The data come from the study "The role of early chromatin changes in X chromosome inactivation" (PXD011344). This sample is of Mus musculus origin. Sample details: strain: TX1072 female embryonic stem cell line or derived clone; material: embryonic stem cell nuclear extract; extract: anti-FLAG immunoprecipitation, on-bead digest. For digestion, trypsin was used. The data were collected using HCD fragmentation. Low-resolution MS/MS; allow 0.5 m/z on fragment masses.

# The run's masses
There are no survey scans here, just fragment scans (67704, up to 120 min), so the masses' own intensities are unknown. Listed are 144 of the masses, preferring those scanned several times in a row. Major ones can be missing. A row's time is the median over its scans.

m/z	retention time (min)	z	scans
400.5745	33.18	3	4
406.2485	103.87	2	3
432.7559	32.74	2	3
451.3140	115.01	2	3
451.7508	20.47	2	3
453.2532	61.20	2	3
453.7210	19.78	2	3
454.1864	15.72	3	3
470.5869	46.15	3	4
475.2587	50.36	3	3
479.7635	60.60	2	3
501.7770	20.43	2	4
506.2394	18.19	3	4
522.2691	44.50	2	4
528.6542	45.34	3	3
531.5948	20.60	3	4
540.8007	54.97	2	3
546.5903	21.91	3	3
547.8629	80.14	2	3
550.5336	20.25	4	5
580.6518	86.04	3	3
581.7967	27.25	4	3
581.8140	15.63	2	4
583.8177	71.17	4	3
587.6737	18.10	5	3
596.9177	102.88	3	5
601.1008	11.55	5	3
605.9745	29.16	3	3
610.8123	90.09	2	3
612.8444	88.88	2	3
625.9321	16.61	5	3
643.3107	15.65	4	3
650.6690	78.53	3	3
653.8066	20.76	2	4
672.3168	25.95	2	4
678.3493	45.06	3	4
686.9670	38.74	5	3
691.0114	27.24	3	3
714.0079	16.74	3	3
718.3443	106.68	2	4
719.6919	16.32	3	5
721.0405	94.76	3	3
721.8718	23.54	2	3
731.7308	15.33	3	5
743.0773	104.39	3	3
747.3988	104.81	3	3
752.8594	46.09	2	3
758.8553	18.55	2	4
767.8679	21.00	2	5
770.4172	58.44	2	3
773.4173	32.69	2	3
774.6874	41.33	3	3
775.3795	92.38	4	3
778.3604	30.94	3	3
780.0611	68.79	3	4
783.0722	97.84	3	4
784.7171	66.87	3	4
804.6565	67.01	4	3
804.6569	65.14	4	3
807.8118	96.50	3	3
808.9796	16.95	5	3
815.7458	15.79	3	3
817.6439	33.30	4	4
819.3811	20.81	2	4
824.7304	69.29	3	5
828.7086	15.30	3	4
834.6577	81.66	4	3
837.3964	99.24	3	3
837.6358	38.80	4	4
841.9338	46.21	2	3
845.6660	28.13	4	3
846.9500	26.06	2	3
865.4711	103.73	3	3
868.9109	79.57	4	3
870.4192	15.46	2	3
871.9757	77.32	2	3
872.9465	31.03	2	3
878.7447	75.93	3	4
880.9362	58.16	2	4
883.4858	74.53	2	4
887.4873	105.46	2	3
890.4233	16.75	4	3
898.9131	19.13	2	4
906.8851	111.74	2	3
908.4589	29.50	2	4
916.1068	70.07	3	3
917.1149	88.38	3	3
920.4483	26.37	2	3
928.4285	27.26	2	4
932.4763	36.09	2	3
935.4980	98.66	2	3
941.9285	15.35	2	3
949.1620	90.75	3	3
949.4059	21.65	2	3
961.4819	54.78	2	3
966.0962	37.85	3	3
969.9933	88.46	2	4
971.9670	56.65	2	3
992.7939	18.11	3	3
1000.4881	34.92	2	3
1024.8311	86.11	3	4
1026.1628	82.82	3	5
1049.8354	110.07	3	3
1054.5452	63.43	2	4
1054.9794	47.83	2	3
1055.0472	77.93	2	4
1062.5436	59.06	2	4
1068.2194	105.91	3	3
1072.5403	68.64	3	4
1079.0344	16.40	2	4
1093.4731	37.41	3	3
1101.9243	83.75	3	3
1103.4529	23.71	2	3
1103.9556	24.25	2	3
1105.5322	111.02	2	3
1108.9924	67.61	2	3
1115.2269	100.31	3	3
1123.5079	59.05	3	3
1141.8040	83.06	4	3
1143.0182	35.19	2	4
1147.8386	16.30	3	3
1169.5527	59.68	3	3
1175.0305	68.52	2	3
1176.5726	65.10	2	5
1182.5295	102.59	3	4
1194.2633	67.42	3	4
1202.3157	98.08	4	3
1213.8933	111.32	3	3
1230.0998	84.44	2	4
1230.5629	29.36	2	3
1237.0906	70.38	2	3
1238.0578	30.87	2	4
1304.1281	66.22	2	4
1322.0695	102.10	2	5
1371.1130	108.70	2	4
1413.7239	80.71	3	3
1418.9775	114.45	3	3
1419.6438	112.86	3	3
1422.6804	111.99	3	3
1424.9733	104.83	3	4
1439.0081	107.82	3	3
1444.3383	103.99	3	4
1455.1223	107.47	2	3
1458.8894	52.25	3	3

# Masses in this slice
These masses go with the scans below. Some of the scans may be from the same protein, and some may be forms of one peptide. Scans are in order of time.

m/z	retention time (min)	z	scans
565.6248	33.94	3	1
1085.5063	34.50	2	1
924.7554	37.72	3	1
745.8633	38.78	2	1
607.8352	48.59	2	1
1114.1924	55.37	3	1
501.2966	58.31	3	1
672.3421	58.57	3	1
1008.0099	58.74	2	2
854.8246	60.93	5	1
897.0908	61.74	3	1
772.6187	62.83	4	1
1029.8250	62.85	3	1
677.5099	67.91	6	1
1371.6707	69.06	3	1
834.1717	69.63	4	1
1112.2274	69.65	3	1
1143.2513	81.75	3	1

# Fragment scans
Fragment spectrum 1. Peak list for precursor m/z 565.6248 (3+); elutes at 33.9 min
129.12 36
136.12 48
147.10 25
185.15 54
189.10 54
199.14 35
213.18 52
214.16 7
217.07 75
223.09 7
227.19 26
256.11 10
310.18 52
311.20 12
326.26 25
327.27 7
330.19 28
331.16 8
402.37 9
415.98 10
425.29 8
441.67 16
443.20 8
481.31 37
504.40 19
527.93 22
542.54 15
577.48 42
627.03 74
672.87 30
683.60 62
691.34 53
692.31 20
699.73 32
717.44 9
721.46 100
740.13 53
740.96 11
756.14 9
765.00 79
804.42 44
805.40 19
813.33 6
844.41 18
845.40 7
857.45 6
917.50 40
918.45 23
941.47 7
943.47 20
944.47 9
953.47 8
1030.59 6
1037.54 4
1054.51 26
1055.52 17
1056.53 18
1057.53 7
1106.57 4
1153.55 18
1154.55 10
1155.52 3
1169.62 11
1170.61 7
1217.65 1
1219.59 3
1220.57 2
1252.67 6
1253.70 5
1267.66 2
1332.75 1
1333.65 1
Best hit: SELLVVTQERDDYK (99%)
Protein: MORC family CW-type zinc finger protein 3 (Morc3, F7BJB9)
Fragment matches: [(147.10, "y1 +K"), (310.18, "y2 +Y"), (213.18, "y3²⁺ +D"), (953.47, "y7"), (1054.51, "y8 +T"), (527.93, "y8²⁺"), (1153.55, "y9 +V"), (577.48, "y9²⁺"), (627.03, "y10²⁺ +V"), (683.60, "y11²⁺ +L"), (740.13, "y12²⁺ +L"), (804.42, "y13²⁺ +E"), (217.07, "b2 +SE"), (330.19, "b3 +L"), (443.20, "b4 +L"), (129.12, "y1-H2O"), (1037.54, "y8-NH3"), (199.14, "b2-H2O"), (189.10, "a2"), (425.29, "y3 or b4-H2O"), (136.12, "Imm-Y"), (1055.52, "y8 iso1"), (1154.55, "y9 iso1")]

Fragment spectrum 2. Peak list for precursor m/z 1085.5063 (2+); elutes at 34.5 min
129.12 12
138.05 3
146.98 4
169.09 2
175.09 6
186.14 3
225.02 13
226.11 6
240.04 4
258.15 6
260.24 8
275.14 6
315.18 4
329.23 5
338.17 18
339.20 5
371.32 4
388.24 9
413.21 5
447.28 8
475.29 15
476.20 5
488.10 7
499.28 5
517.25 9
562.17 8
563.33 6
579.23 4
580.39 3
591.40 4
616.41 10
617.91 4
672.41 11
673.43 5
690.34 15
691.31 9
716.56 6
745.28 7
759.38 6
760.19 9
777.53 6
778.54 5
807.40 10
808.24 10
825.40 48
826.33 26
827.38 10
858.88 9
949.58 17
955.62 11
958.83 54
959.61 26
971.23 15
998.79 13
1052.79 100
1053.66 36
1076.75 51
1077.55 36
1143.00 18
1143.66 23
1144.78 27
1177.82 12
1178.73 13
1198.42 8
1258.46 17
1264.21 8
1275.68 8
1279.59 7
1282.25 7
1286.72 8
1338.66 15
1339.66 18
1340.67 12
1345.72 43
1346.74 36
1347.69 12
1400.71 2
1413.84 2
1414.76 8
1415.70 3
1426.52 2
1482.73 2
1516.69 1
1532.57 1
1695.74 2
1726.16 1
Best hit: SHIHSQC(+31.99)EELQTEVEQLK (90%)
Protein: MORC family CW-type zinc finger protein 3 (Morc3, F7BJB9)
Fragment matches: [(260.24, "y2 +LK"), (388.24, "y3 +Q"), (517.25, "y4 +E"), (616.41, "y5 +V"), (745.28, "y6 +E"), (1345.72, "y11"), (1695.74, "y14 +SQC(+31.99)"), (225.02, "b2 +SH"), (338.17, "b3 +I"), (475.29, "b4 +H"), (562.17, "b5 +S"), (690.34, "b6 +Q"), (825.40, "b7 +C(+31.99)"), (129.12, "y1-H2O"), (371.32, "y3-NH3"), (499.28, "y4-H2O"), (672.41, "b6-H2O"), (807.40, "b7-H2O"), (808.24, "b7-NH3"), (447.28, "a4"), (1076.75, "precursor-H2O²⁺"), (476.20, "b4 iso1"), (826.33, "b7 iso1"), (1346.74, "y11 iso1")]

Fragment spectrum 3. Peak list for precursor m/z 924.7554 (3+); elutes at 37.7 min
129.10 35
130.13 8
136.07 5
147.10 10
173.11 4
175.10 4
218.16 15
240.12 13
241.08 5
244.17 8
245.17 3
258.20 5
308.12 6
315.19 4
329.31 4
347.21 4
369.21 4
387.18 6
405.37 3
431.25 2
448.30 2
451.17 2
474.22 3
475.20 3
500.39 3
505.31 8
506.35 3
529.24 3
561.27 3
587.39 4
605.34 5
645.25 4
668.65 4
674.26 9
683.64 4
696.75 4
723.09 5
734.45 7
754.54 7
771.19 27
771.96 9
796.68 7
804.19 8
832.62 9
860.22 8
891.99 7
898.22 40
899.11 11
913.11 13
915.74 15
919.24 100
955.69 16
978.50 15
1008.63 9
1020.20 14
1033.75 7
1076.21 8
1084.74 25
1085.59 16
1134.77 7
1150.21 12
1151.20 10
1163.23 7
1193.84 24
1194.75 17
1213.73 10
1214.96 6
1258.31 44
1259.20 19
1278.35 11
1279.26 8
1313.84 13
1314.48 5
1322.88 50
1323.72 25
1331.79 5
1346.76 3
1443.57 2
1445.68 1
Best hit: KEESMEEDMGVRNGTATLSCVGTEAK (99%)
Protein: MORC family CW-type zinc finger protein 3 (Morc3, F7BJB9)
Fragment matches: [(147.10, "y1 +K"), (218.16, "y2 +A"), (347.21, "y3 +E"), (448.30, "y4 +T"), (505.31, "y5 +G"), (1008.63, "y10"), (754.54, "y15²⁺"), (804.19, "y16²⁺ +V"), (832.62, "y17²⁺ +G"), (898.22, "y18²⁺ +M"), (955.69, "y19²⁺ +D"), (1020.20, "y20²⁺ +E"), (1084.74, "y21²⁺ +E"), (1150.21, "y22²⁺ +M"), (1193.84, "y23²⁺ +S"), (1258.31, "y24²⁺ +E"), (1322.88, "y25²⁺ +E"), (258.20, "b2 +KE"), (387.18, "b3 +E"), (474.22, "b4 +S"), (605.34, "b5 +M"), (734.45, "b6 +E"), (978.50, "b8 +ED"), (1033.75, "b19²⁺"), (1134.77, "b21²⁺ +CV"), (1163.23, "b22²⁺ +G"), (1213.73, "b23²⁺ +T"), (1278.35, "b24²⁺ +E"), (129.10, "y1-H2O"), (329.31, "y3-H2O"), (431.25, "y4-NH3"), (240.12, "b2-H2O"), (369.21, "b3-H2O"), (1076.21, "b20-H2O²⁺ or y21-NH3²⁺"), (1313.84, "b25²⁺ or y25-H2O²⁺"), (506.35, "y5 iso1")]

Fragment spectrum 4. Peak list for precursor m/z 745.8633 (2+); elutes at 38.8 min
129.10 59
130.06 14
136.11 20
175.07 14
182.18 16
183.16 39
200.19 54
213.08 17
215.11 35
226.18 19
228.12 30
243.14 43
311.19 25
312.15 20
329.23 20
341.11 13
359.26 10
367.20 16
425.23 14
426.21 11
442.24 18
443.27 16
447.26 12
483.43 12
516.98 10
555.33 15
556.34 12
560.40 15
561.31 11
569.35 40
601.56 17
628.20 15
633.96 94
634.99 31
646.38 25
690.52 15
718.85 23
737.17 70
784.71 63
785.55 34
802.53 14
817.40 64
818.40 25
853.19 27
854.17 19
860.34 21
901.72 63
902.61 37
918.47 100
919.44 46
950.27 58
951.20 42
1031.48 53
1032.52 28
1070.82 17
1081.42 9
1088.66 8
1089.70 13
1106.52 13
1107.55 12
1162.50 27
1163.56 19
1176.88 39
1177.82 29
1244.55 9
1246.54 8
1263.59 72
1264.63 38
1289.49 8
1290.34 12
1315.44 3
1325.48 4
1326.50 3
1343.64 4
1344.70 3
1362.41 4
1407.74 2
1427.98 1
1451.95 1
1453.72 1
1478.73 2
Best hit: QVTMLTGNGGGWNR (99%)
Protein: SWI/SNF-related matrix-associated actin-dependent regulator of chromatin subfamily A containing DEAD/H box 1 (Smarcad1, Q04692)
Fragment matches: [(175.07, "y1 +R"), (817.40, "y8"), (918.47, "y9 +T"), (1031.48, "y10 +L"), (1162.50, "y11 +M"), (1263.59, "y12 +T"), (228.12, "b2 +QV"), (329.23, "b3 +T"), (1246.54, "y12-NH3"), (311.19, "b3-H2O"), (442.24, "b4-H2O"), (555.33, "b5-H2O"), (200.19, "a2"), (646.38, "y6 or a6"), (737.17, "precursor-H2O²⁺"), (818.40, "y8 iso1"), (919.44, "y9 iso1"), (1032.52, "y10 iso1"), (1163.56, "y11 iso1"), (1264.63, "y12 iso1")]

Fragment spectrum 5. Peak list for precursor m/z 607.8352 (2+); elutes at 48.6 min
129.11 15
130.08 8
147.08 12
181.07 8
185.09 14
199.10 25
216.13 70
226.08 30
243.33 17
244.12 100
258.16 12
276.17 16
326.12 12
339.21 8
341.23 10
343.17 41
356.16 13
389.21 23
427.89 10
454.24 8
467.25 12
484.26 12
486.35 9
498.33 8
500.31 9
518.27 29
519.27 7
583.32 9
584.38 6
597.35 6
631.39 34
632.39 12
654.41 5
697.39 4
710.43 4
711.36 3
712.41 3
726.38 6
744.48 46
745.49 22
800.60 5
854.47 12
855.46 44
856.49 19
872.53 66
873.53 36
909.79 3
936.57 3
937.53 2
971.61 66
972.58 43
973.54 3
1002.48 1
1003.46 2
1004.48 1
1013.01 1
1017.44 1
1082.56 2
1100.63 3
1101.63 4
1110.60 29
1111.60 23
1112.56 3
Best hit: NEVQLLEIEK (99%)
Protein: MORC family CW-type zinc finger protein 3 (Morc3, F7BJB9)
Fragment matches: [(147.08, "y1 +K"), (276.17, "y2 +E"), (389.21, "y3 +I"), (518.27, "y4 +E"), (631.39, "y5 +L"), (744.48, "y6 +L"), (872.53, "y7 +Q"), (971.61, "y8 +V"), (486.35, "y8²⁺"), (1100.63, "y9 +E"), (244.12, "b2 +NE"), (343.17, "b3 +V"), (697.39, "b6 +QLL"), (129.11, "y1-H2O"), (258.16, "y2-H2O"), (500.31, "y4-H2O"), (726.38, "y6-H2O"), (854.47, "y7-H2O"), (855.46, "y7-NH3"), (427.89, "y7-H2O²⁺"), (1082.56, "y9-H2O"), (226.08, "b2-H2O"), (326.12, "b3-NH3"), (454.24, "b4-NH3"), (216.13, "a2"), (519.27, "y4 iso1"), (632.39, "y5 iso1"), (745.49, "y6 iso1"), (856.49, "y7-NH3 iso1"), (873.53, "y7 iso1"), (972.58, "y8 iso1")]

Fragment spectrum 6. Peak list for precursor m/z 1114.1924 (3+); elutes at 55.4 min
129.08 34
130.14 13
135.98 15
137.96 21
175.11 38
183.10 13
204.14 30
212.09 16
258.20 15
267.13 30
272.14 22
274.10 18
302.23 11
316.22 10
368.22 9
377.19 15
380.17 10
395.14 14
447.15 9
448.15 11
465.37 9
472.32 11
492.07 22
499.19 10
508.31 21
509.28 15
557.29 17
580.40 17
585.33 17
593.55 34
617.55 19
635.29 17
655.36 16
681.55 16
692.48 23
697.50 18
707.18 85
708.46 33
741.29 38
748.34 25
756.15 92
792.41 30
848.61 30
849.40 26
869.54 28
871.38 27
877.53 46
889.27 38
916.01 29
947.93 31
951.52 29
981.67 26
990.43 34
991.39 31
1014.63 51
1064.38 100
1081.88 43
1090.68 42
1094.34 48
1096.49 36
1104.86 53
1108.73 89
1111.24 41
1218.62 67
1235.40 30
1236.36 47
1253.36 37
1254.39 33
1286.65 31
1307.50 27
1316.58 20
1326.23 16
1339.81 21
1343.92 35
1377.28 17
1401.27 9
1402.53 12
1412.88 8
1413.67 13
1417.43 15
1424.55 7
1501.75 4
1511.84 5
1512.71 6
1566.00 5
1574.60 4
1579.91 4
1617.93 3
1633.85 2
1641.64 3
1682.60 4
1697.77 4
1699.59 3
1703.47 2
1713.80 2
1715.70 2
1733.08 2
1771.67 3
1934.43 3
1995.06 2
Best hit: HEQIFDTPQGPNFNGPHGPGNQNFPNPINR (99%)
Protein: Pre-mRNA cleavage complex 2 protein Pcf11 (Pcf11, G3X9Z4)
Fragment matches: [(175.11, "y1 +R"), (499.19, "y4 +PIN"), (1424.55, "y13"), (1715.70, "y16 +GPH"), (1094.34, "y20²⁺"), (1235.40, "y23²⁺ +PQG"), (1343.92, "y25²⁺ +DT"), (1417.43, "y26²⁺ +F"), (267.13, "b2 +HE"), (395.14, "b3 +Q"), (508.31, "b4 +I"), (655.36, "b5 +F"), (871.38, "b7 +DT"), (1096.49, "b9 +PQ"), (1511.84, "b13"), (1682.60, "b15 +NG"), (1064.38, "b20²⁺"), (748.34, "b21³⁺ +N"), (1316.58, "b24²⁺ +QNF"), (272.14, "y2-NH3"), (692.48, "y6-H2O"), (1641.64, "y15-NH3"), (377.19, "b3-H2O"), (951.52, "b8-NH3"), (1412.88, "b26-H2O²⁺"), (1574.60, "b29-H2O²⁺"), (1512.71, "b13 iso1")]

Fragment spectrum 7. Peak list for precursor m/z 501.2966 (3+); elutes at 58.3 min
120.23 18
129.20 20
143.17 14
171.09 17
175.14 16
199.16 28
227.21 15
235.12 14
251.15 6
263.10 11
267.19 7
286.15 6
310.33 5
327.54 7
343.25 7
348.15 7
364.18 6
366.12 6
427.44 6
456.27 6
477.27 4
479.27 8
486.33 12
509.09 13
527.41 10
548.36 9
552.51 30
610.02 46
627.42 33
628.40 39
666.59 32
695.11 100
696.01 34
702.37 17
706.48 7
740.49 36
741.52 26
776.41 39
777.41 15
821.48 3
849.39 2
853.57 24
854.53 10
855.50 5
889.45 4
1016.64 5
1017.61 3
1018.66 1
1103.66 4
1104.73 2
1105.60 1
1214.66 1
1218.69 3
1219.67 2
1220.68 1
Best hit: LGLDSYLLKPVQR (99%)
Protein: Mcf.2 transforming sequence (Mcf2, Q8BLE2)
Fragment matches: [(175.14, "y1 +R"), (627.42, "y5"), (740.49, "y6 +L"), (853.57, "y7 +L"), (427.44, "y7²⁺"), (1016.64, "y8 +Y"), (509.09, "y8²⁺"), (1103.66, "y9 +S"), (552.51, "y9²⁺"), (1218.69, "y10 +D"), (610.02, "y10²⁺"), (666.59, "y11²⁺ +L"), (695.11, "y12²⁺ +G"), (171.09, "b2 +LG"), (486.33, "b5 +LDS"), (286.15, "y2-NH3"), (267.19, "b3-NH3"), (143.17, "a2"), (854.53, "y7 iso1"), (1017.61, "y8 iso1"), (1104.73, "y9 iso1"), (1219.67, "y10 iso1")]

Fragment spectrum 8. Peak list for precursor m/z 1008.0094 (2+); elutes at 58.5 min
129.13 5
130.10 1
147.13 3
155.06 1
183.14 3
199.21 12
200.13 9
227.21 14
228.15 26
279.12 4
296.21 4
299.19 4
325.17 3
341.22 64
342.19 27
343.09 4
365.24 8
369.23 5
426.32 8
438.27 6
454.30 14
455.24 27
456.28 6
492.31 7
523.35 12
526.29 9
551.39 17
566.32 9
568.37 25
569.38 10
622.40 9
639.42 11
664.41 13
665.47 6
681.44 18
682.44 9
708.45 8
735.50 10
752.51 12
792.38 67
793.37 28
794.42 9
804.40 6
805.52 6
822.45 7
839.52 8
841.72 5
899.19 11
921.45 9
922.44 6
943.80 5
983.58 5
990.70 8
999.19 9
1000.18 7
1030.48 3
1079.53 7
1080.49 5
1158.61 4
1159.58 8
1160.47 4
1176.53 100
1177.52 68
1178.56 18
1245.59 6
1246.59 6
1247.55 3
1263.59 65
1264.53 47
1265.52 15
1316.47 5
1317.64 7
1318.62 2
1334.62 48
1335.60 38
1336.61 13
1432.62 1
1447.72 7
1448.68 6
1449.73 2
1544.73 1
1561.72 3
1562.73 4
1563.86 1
Best hit: IINLNLASPASEPENSSMK (99%)
Protein: MORC family CW-type zinc finger protein 3 (Morc3, F7BJB9)
Fragment matches: [(147.13, "y1 +K"), (365.24, "y3 +SM"), (566.32, "y5 +NS"), (792.38, "y7 +PE"), (921.45, "y8 +E"), (1079.53, "y10 +AS"), (1176.53, "y11 +P"), (1263.59, "y12 +S"), (1334.62, "y13 +A"), (1447.72, "y14 +L"), (1561.72, "y15 +N"), (227.21, "b2 +II"), (341.22, "b3 +N"), (454.30, "b4 +L"), (568.37, "b5 +N"), (681.44, "b6 +L"), (752.51, "b7 +A"), (839.52, "b8 +S"), (1563.86, "b15"), (129.13, "y1-H2O"), (1158.61, "y11-H2O"), (1159.58, "y11-NH3"), (1245.59, "y12-H2O"), (1246.59, "y12-NH3"), (1317.64, "y13-NH3"), (1544.73, "y15-NH3"), (551.39, "b5-NH3"), (664.41, "b6-NH3"), (735.50, "b7-NH3"), (822.45, "b8-NH3"), (990.70, "b10-NH3"), (199.21, "a2"), (426.32, "a4"), (999.19, "precursor-H2O²⁺"), (569.38, "b5 iso1"), (665.47, "b6-NH3 iso1"), (682.44, "b6 iso1"), (793.37, "y7 iso1"), (922.44, "y8 iso1"), (1080.49, "y10 iso1"), (1160.47, "y11-NH3 iso1"), (1177.52, "y11 iso1"), (1247.55, "y12-NH3 iso1"), (1264.53, "y12 iso1"), (1318.62, "y13-NH3 iso1"), (1335.60, "y13 iso1"), (1448.68, "y14 iso1")]

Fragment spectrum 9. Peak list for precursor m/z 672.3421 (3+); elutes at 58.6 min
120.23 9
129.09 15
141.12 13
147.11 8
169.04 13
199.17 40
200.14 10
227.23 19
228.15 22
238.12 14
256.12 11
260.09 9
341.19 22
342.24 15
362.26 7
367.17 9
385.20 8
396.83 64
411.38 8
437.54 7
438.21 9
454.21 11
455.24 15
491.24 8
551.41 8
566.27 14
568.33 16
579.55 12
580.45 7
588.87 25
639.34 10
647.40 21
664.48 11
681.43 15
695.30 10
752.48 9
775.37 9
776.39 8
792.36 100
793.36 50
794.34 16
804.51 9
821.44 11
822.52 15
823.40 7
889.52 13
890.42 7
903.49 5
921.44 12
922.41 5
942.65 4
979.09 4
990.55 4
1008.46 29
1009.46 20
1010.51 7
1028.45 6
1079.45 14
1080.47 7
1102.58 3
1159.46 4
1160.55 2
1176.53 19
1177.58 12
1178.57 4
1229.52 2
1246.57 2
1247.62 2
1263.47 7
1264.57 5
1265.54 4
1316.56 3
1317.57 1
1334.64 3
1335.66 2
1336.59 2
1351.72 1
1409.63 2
The same neutral mass as scan 8, at another charge and at about the same time. The peaks in common include that scan's y1, y5, y7, y8, y10, y11, y12 and y13.
Best hit: IINLNLASPASEPENSSMK (99%)
Protein: MORC family CW-type zinc finger protein 3 (Morc3, F7BJB9)
Fragment matches: [(147.11, "y1 +K"), (566.27, "y5"), (695.30, "y6 +E"), (792.36, "y7 +P"), (396.83, "y7²⁺"), (921.44, "y8 +E"), (1008.46, "y9 +S"), (1079.45, "y10 +A"), (1176.53, "y11 +P"), (588.87, "y11²⁺"), (1263.47, "y12 +S"), (1334.64, "y13 +A"), (227.23, "b2 +II"), (341.19, "b3 +N"), (454.21, "b4 +L"), (568.33, "b5 +N"), (681.43, "b6 +L"), (752.48, "b7 +A"), (129.09, "y1-H2O"), (260.09, "y2-H2O"), (775.37, "y7-NH3"), (903.49, "y8-H2O"), (1159.46, "y11-NH3"), (1246.57, "y12-NH3"), (1316.56, "y13-H2O"), (942.65, "y18-H2O²⁺"), (551.41, "b5-NH3"), (664.48, "b6-NH3"), (821.44, "b8-H2O"), (822.52, "b8-NH3"), (199.17, "a2"), (793.36, "y7 iso1"), (823.40, "b8-NH3 iso1"), (922.41, "y8 iso1"), (1009.46, "y9 iso1"), (1080.47, "y10 iso1"), (1160.55, "y11-NH3 iso1"), (1177.58, "y11 iso1"), (1247.62, "y12-NH3 iso1"), (1264.57, "y12 iso1"), (1317.57, "y13-H2O iso1"), (1335.66, "y13 iso1")]

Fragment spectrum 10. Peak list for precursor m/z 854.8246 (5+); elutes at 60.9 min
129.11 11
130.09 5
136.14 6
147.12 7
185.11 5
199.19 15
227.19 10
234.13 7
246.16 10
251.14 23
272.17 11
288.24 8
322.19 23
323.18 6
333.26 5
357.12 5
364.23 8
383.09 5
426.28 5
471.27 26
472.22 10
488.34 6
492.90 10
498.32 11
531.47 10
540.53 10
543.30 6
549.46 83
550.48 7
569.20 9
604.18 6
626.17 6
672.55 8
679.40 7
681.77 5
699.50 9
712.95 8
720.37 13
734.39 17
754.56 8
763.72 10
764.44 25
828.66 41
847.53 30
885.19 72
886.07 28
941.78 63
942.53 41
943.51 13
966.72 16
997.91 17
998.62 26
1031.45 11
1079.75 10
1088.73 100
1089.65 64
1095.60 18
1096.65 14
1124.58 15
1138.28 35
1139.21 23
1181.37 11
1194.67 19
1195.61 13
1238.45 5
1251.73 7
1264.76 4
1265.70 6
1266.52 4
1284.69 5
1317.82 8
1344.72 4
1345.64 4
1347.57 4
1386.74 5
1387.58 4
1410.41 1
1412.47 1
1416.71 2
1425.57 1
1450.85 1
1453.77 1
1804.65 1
Best hit: RLSNPPVENSSYKN(+0.98)DDDEDVIILEENSTPKPAVDLEVK (65%); else RLSNPPVEN(+0.98)SSYKNDDDEDVIILEENSTPKPAVDLEVK (20%); else RLSN(+0.98)PPVENSSYKNDDDEDVIILEENSTPKPAVDLEVK (5%)
Localization is not certain.
Protein: MORC family CW-type zinc finger protein 3 (Morc3, F7BJB9)
Fragment matches (first sequence): [(147.12, "y1 +K"), (246.16, "y2 +V"), (488.34, "y4 +LE"), (998.62, "y9"), (1095.60, "y10 +P"), (699.50, "y13²⁺ +NST"), (828.66, "y15²⁺ +EE"), (885.19, "y16²⁺ +L"), (941.78, "y17²⁺ +I"), (997.91, "y18²⁺ +I"), (1284.69, "y23²⁺"), (471.27, "b4"), (333.26, "b6²⁺ +PP"), (764.44, "b7 +V"), (1181.37, "b11"), (1344.72, "b12 +Y"), (1031.45, "b18²⁺"), (1138.28, "b20²⁺ +DV"), (1251.73, "b22²⁺ +II"), (1265.70, "y12-H2O"), (129.11, "a1 or y1-H2O"), (1088.73, "y29³⁺ or b19²⁺"), (136.14, "Imm-Y"), (472.22, "b4 iso1"), (1096.65, "y10 iso1"), (1266.52, "y12-H2O iso1")]

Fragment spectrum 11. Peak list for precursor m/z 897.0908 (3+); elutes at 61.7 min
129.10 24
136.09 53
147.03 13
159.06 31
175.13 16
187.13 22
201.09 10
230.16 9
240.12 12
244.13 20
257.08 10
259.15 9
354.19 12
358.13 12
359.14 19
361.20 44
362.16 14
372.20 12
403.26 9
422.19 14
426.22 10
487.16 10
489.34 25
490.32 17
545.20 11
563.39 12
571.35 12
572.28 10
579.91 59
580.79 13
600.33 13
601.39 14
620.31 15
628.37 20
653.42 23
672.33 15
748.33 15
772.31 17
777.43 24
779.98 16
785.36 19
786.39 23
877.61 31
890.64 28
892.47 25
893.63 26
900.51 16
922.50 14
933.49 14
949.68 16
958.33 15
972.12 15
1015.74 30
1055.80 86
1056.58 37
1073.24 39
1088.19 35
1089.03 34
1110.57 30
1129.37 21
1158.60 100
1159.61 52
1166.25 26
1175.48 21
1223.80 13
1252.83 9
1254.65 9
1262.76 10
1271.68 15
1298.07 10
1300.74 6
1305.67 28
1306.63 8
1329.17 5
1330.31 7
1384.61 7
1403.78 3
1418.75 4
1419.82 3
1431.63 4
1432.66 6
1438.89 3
Best hit: TQQDQALDQDQLFPQQQNAELCK (99%)
Protein: Mcf.2 transforming sequence (Mcf2, Q8BLE2)
Fragment matches: [(147.03, "y1 +K"), (563.39, "y5"), (403.26, "y7²⁺ +QN"), (933.49, "y8 +Q"), (1158.60, "y10 +PQ"), (579.91, "y10²⁺"), (1305.67, "y11 +F"), (653.42, "y11²⁺"), (1418.75, "y12 +L"), (230.16, "b2 +TQ"), (358.13, "b3 +Q"), (601.39, "b5 +DQ"), (672.33, "b6 +A"), (785.36, "b7 +L"), (900.51, "b8 +D"), (1271.68, "b11 +QDQ"), (1384.61, "b12 +L"), (129.10, "y1-H2O"), (545.20, "y5-H2O"), (1159.61, "y10 iso1"), (1306.63, "y11 iso1"), (1419.82, "y12 iso1")]

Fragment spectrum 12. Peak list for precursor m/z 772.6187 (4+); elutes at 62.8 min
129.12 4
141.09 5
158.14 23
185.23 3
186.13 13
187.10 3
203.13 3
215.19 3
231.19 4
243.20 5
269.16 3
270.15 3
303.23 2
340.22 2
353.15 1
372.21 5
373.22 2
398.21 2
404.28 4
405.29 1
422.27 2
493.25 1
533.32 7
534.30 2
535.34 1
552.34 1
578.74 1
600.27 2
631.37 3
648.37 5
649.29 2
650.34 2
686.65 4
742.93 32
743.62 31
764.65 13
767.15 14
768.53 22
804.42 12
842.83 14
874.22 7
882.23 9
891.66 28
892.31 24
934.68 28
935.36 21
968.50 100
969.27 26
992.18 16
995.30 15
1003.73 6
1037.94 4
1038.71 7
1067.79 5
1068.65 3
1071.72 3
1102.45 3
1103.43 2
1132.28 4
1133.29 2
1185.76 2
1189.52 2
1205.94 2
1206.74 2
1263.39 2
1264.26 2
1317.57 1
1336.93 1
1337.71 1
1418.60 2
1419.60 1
Best hit: NATEFDFEKDKYDIRIPEDLDETAGR (99%)
Protein: MORC family CW-type zinc finger protein 3 (Morc3, F7BJB9)
Fragment matches: [(303.23, "y3 +AGR"), (404.28, "y4 +T"), (533.32, "y5 +E"), (648.37, "y6 +D"), (1102.45, "y10"), (686.65, "y12²⁺ +RI"), (742.93, "y13²⁺ +I"), (882.23, "y15²⁺ +YD"), (1003.73, "y17²⁺ +DK"), (1067.79, "y18²⁺ +K"), (1132.28, "y19²⁺ +E"), (1205.94, "y20²⁺ +F"), (804.42, "y20³⁺"), (1263.39, "y21²⁺ +D"), (842.83, "y21³⁺"), (891.66, "y22³⁺ +F"), (934.68, "y23³⁺ +E"), (968.50, "y24³⁺ +T"), (992.18, "y25³⁺ +A"), (186.13, "b2 +NA"), (215.19, "y2-NH3"), (269.16, "b3-H2O"), (650.34, "a6"), (158.14, "a2 or y1-NH3"), (768.53, "precursor-H2O⁴⁺"), (405.29, "y4 iso1"), (534.30, "y5 iso1"), (649.29, "y6 iso1"), (1103.43, "y10 iso1")]

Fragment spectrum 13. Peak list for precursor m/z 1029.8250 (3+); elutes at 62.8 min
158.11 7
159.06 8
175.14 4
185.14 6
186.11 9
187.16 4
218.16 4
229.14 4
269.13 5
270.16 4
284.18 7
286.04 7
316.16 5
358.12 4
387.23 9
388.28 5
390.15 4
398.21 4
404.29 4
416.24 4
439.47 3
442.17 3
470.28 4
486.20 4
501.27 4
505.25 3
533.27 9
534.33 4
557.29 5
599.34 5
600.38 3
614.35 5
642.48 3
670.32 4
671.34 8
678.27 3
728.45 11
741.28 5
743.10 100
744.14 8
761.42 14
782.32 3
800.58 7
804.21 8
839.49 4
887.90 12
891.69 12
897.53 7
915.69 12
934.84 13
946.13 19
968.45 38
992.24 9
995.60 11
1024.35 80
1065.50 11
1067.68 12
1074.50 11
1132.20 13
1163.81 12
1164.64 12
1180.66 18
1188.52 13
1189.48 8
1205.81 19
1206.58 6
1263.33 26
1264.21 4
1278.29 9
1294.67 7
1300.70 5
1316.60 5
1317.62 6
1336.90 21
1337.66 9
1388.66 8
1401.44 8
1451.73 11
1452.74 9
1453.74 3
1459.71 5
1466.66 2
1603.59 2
The same neutral mass as scan 12, at another charge and at about the same time. Recurring here: scan 12's y18²⁺, y19²⁺, y20²⁺, y21²⁺, y22³⁺, y23³⁺, y24³⁺ and y25³⁺.
Best hit: NATEFDFEKDKYDIRIPEDLDETAGR (99%)
Protein: MORC family CW-type zinc finger protein 3 (Morc3, F7BJB9)
Fragment matches: [(175.14, "y1 +R"), (404.29, "y4 +TAG"), (533.27, "y5 +E"), (761.42, "y7 +LD"), (743.10, "y13²⁺"), (800.58, "y14²⁺ +D"), (946.13, "y16²⁺ +KY"), (1067.68, "y18²⁺ +KD"), (1132.20, "y19²⁺ +E"), (1205.81, "y20²⁺ +F"), (1263.33, "y21²⁺ +D"), (1336.90, "y22²⁺ +F"), (891.69, "y22³⁺"), (1401.44, "y23²⁺ +E"), (934.84, "y23³⁺"), (1451.73, "y24²⁺ +T"), (968.45, "y24³⁺"), (992.24, "y25³⁺ +A"), (186.11, "b2 +NA"), (416.24, "b4 +TE"), (678.27, "b6 +FD"), (1603.59, "b13"), (1163.81, "b19²⁺"), (1278.29, "b21²⁺ +LD"), (387.23, "y4-NH3"), (269.13, "b3-H2O"), (398.21, "b4-H2O"), (1065.50, "b9-NH3"), (534.33, "y5 iso1")]

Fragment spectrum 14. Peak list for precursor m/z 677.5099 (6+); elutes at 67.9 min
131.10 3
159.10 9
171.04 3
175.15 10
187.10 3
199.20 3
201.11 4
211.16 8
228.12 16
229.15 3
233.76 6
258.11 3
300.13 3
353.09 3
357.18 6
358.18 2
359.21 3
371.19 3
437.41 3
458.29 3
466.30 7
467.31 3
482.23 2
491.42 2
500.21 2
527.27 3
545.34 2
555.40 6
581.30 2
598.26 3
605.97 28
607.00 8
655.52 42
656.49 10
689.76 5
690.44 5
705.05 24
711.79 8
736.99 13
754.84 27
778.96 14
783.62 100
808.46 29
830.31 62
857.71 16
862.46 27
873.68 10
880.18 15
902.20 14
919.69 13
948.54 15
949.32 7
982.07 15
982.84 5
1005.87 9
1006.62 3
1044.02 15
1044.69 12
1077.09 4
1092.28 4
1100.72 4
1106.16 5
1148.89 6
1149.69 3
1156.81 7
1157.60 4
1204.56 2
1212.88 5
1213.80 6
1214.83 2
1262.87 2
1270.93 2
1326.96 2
Best hit: VQETSAESVDATSHQLQELRSELLVVTQERDDYKR (99%)
Protein: MORC family CW-type zinc finger protein 3 (Morc3, F7BJB9)
Fragment matches: [(175.15, "y1 +R"), (466.30, "y3 +YK"), (233.76, "y3²⁺"), (581.30, "y4 +D"), (491.42, "y7²⁺ +ERD"), (555.40, "y8²⁺ +Q"), (605.97, "y9²⁺ +T"), (655.52, "y10²⁺ +V"), (705.05, "y11²⁺ +V"), (873.68, "y21³⁺"), (948.54, "y23³⁺ +SH"), (982.07, "y24³⁺ +T"), (1005.87, "y25³⁺ +A"), (1044.02, "y26³⁺ +D"), (228.12, "b2 +VQ"), (357.18, "b3 +E"), (458.29, "b4 +T"), (545.34, "b5 +S"), (1213.80, "b22²⁺"), (211.16, "b2-NH3"), (527.27, "b5-H2O"), (598.26, "b6-H2O"), (467.31, "y3 iso1")]

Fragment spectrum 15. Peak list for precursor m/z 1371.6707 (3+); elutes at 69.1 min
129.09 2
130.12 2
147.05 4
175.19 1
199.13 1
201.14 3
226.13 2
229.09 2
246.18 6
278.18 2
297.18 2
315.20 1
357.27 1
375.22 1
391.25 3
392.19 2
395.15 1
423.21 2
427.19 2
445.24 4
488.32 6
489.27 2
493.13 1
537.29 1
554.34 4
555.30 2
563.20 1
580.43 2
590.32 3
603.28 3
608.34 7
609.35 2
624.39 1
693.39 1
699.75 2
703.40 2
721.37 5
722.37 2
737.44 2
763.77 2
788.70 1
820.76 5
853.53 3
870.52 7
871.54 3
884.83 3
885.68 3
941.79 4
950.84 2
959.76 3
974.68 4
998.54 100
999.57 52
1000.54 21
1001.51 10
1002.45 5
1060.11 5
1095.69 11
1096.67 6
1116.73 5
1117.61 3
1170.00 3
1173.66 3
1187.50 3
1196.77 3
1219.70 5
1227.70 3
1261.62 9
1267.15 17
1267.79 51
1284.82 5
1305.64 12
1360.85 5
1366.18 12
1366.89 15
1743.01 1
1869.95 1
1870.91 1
Best hit: LSNPPVENSSYKNDDDEDVIILEENSTPKPAVDLEVK (99%)
Protein: MORC family CW-type zinc finger protein 3 (Morc3, F7BJB9)
Fragment matches: [(147.05, "y1 +K"), (246.18, "y2 +V"), (375.22, "y3 +E"), (488.32, "y4 +L"), (603.28, "y5 +D"), (870.52, "y8 +PAV"), (998.54, "y9 +K"), (1095.69, "y10 +P"), (1196.77, "y11 +T"), (1284.82, "y23²⁺"), (1267.15, "y34³⁺"), (201.14, "b2 +LS"), (315.20, "b3 +N"), (608.34, "b6 +PPV"), (1060.11, "b19²⁺"), (1116.73, "b20²⁺ +I"), (129.09, "y1-H2O"), (229.09, "y2-NH3"), (853.53, "y8-NH3"), (297.18, "b3-H2O"), (590.32, "b6-H2O"), (580.43, "a6"), (489.27, "y4 iso1"), (609.35, "b6 iso1"), (871.54, "y8 iso1"), (999.57, "y9 iso1"), (1096.67, "y10 iso1")]

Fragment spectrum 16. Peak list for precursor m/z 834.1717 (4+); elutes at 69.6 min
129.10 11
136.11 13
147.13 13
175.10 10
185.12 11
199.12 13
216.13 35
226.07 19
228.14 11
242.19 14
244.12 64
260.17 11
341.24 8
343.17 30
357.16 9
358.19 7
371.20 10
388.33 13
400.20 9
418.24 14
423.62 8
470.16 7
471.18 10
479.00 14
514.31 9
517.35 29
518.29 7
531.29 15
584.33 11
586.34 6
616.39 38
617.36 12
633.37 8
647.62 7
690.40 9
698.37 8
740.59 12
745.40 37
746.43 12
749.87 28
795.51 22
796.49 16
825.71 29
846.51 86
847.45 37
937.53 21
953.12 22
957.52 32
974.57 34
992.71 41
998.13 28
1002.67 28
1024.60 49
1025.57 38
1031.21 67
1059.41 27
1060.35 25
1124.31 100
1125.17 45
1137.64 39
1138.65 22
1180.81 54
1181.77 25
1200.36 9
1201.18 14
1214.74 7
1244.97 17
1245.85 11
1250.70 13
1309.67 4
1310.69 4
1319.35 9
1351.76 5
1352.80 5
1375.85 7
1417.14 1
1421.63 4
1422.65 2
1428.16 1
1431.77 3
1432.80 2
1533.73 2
Against scan 5, the neutral mass is about 2119.00 Da heavier. Shared peaks include that scan's b2, b3 and y1.
Best hit: NEVQLLEIEKSHIHSQCEELQTEVEQLK (99%)
Protein: MORC family CW-type zinc finger protein 3 (Morc3, F7BJB9)
Fragment matches: [(147.13, "y1 +K"), (260.17, "y2 +L"), (388.33, "y3 +Q"), (517.35, "y4 +E"), (616.39, "y5 +V"), (745.40, "y6 +E"), (846.51, "y7 +T"), (423.62, "y7²⁺"), (974.57, "y8 +Q"), (957.52, "y16²⁺"), (1319.35, "y22²⁺"), (1375.85, "y23²⁺ +L"), (998.13, "y25³⁺ +QL"), (1031.21, "y26³⁺ +V"), (244.12, "b2 +NE"), (343.17, "b3 +V"), (471.18, "b4 +Q"), (584.33, "b5 +L"), (1059.41, "b18²⁺"), (1124.31, "b19²⁺ +E"), (749.87, "b19³⁺"), (1180.81, "b20²⁺ +L"), (1244.97, "b21²⁺ +Q"), (129.10, "y1-H2O"), (242.19, "y2-H2O"), (371.20, "y3-NH3"), (1431.77, "y12-NH3"), (226.07, "b2-H2O"), (216.13, "a2"), (518.29, "y4 iso1"), (617.36, "y5 iso1"), (746.43, "y6 iso1"), (847.45, "y7 iso1"), (1432.80, "y12-NH3 iso1")]

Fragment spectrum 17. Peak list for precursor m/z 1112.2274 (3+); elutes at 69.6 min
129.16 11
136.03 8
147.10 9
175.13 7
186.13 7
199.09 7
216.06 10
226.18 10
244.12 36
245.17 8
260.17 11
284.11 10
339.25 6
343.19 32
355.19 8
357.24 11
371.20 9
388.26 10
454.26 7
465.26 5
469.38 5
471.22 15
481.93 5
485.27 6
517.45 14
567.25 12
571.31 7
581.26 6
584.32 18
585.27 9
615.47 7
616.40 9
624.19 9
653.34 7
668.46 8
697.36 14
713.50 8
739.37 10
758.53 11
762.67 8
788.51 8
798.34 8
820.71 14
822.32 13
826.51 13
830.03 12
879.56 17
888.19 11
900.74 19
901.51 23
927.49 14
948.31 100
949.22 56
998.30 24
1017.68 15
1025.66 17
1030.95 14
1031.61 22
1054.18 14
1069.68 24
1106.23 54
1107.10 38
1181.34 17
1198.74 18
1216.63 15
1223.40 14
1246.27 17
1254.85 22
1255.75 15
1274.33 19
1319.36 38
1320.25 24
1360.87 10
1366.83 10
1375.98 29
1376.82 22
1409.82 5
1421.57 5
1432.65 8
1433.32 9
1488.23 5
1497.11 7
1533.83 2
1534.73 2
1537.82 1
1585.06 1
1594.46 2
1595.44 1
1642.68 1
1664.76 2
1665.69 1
Best hit: NEVQLLEIEKSHIHSQCEELQTEVEQLK as its M+1 isotope (90%); else NEVQLLEIEKSHIHSQ(+0.98)CEELQTEVEQLK (10%)
A deamidated peptide is hard to tell from a heavier isotope of the unmodified one.
Protein: MORC family CW-type zinc finger protein 3 (Morc3, F7BJB9)
Fragment matches (first sequence): [(147.10, "y1 +K"), (260.17, "y2 +L"), (388.26, "y3 +Q"), (517.45, "y4 +E"), (616.40, "y5 +V"), (1216.63, "y10"), (713.50, "y18³⁺"), (1254.85, "y21²⁺ +IEK"), (1319.36, "y22²⁺ +E"), (1375.98, "y23²⁺ +L"), (1432.65, "y24²⁺ +L"), (1030.95, "y26³⁺ +VQ"), (244.12, "b2 +NE"), (343.19, "b3 +V"), (471.22, "b4 +Q"), (584.32, "b5 +L"), (697.36, "b6 +L"), (826.51, "b7 +E"), (1533.83, "b13"), (879.56, "b15²⁺ +HS"), (129.16, "y1-H2O"), (371.20, "y3-NH3"), (1366.83, "y23-H2O²⁺"), (226.18, "b2-H2O"), (454.26, "b4-NH3"), (567.25, "b5-NH3"), (216.06, "a2"), (1069.68, "y18²⁺ or y9-H2O"), (1106.23, "precursor-H2O³⁺"), (585.27, "b5 iso1")]

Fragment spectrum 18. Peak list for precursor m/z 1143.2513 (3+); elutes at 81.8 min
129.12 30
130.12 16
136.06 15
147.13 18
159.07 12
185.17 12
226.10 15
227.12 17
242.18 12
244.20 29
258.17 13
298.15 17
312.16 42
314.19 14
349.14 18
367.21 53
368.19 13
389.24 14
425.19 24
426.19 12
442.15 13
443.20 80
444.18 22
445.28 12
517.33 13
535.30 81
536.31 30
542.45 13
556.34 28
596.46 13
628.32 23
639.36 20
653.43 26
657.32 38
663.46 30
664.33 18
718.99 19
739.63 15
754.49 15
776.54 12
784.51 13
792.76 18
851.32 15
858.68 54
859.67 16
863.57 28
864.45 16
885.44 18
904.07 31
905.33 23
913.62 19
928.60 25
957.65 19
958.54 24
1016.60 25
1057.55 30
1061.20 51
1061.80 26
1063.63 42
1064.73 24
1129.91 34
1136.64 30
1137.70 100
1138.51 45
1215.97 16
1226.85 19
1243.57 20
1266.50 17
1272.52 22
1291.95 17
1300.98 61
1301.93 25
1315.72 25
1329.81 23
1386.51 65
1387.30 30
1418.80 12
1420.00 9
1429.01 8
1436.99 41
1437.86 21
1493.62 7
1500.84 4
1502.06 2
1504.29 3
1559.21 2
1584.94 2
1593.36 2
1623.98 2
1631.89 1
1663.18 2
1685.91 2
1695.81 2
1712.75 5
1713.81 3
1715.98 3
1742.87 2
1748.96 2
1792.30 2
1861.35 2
Best hit: (-17.03)-QVTMLTGNGGGWNREQPSLLNQSLSLKPYQK (99%)
Protein: SWI/SNF-related matrix-associated actin-dependent regulator of chromatin subfamily A containing DEAD/H box 1 (Smarcad1, Q04692)
Fragment matches: [(147.13, "y1 +K"), (535.30, "y4 +PYQ"), (663.46, "y5 +K"), (776.54, "y6 +L"), (863.57, "y7 +S"), (1063.63, "y9 +SL"), (596.46, "y10²⁺ +Q"), (653.43, "y11²⁺ +N"), (1418.80, "y12 +L"), (1715.98, "y15 +PSL"), (858.68, "y15²⁺"), (1243.57, "y21²⁺"), (1272.52, "y22²⁺ +G"), (1300.98, "y23²⁺ +G"), (1386.51, "y25²⁺ +GN"), (1436.99, "y26²⁺ +T"), (1493.62, "y27²⁺ +L"), (312.16, "b3 +(-17.03)-QVT"), (443.20, "b4 +M"), (556.34, "b5 +L"), (657.32, "b6 +T"), (885.44, "b9 +GNG"), (792.76, "b15²⁺"), (1712.75, "b16 +Q"), (905.33, "b17²⁺ +P"), (1226.85, "b23²⁺"), (129.12, "y1-H2O"), (258.17, "y2-NH3"), (517.33, "y4-H2O"), (913.62, "y16-H2O²⁺"), (425.19, "b4-H2O"), (639.36, "b6-H2O"), (958.54, "y8-H2O or y26³⁺"), (136.06, "Imm-Y"), (159.07, "Imm-W"), (444.18, "b4 iso1"), (536.31, "y4 iso1"), (864.45, "y7 iso1"), (1064.73, "y9 iso1"), (1713.81, "b16 iso1")]

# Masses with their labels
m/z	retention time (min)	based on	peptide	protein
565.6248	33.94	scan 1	SELLVVTQERDDYK	Morc3
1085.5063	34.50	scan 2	SHIHSQC(+31.99)EELQTEVEQLK	Morc3
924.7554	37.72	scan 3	KEESMEEDMGVRNGTATLSCVGTEAK	Morc3
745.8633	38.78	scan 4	QVTMLTGNGGGWNR	Smarcad1
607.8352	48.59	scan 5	NEVQLLEIEK	Morc3
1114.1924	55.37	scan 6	HEQIFDTPQGPNFNGPHGPGNQNFPNPINR	Pcf11
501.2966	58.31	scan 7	LGLDSYLLKPVQR	Mcf2
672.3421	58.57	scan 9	IINLNLASPASEPENSSMK	Morc3
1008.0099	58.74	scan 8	IINLNLASPASEPENSSMK	Morc3
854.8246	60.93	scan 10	RLSNPPVENSSYKN(+0.98)DDDEDVIILEENSTPKPAVDLEVK (site uncertain)	Morc3
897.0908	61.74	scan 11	TQQDQALDQDQLFPQQQNAELCK	Mcf2
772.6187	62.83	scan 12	NATEFDFEKDKYDIRIPEDLDETAGR	Morc3
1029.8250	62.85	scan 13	NATEFDFEKDKYDIRIPEDLDETAGR	Morc3
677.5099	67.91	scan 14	VQETSAESVDATSHQLQELRSELLVVTQERDDYKR	Morc3
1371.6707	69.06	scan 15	LSNPPVENSSYKNDDDEDVIILEENSTPKPAVDLEVK	Morc3
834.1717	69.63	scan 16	NEVQLLEIEKSHIHSQCEELQTEVEQLK	Morc3
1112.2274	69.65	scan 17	NEVQLLEIEKSHIHSQCEELQTEVEQLK as its M+1 isotope	Morc3
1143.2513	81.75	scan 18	(-17.03)-QVTMLTGNGGGWNREQPSLLNQSLSLKPYQK	Smarcad1

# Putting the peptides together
- Scans 1, 2, 3, 5, 8, 9, 10, 12, 13, 14, 15, 16 and 17: 10 peptides of MORC family CW-type zinc finger protein 3 (Morc3, F7BJB9). These scans cover residues 206-231, 527-545, 561-598, 658-718 and 838-865 of its 942 residues.
- Scans 4 and 18: 2 peptides of SWI/SNF-related matrix-associated actin-dependent regulator of chromatin subfamily A containing DEAD/H box 1 (Smarcad1, Q04692). These scans cover residues 467-497 of its 1021 residues.
- Scans 7 and 11: 2 peptides of Mcf.2 transforming sequence (Mcf2, Q8BLE2). These scans cover residues 724-736 and 921-943 of its 1031 residues.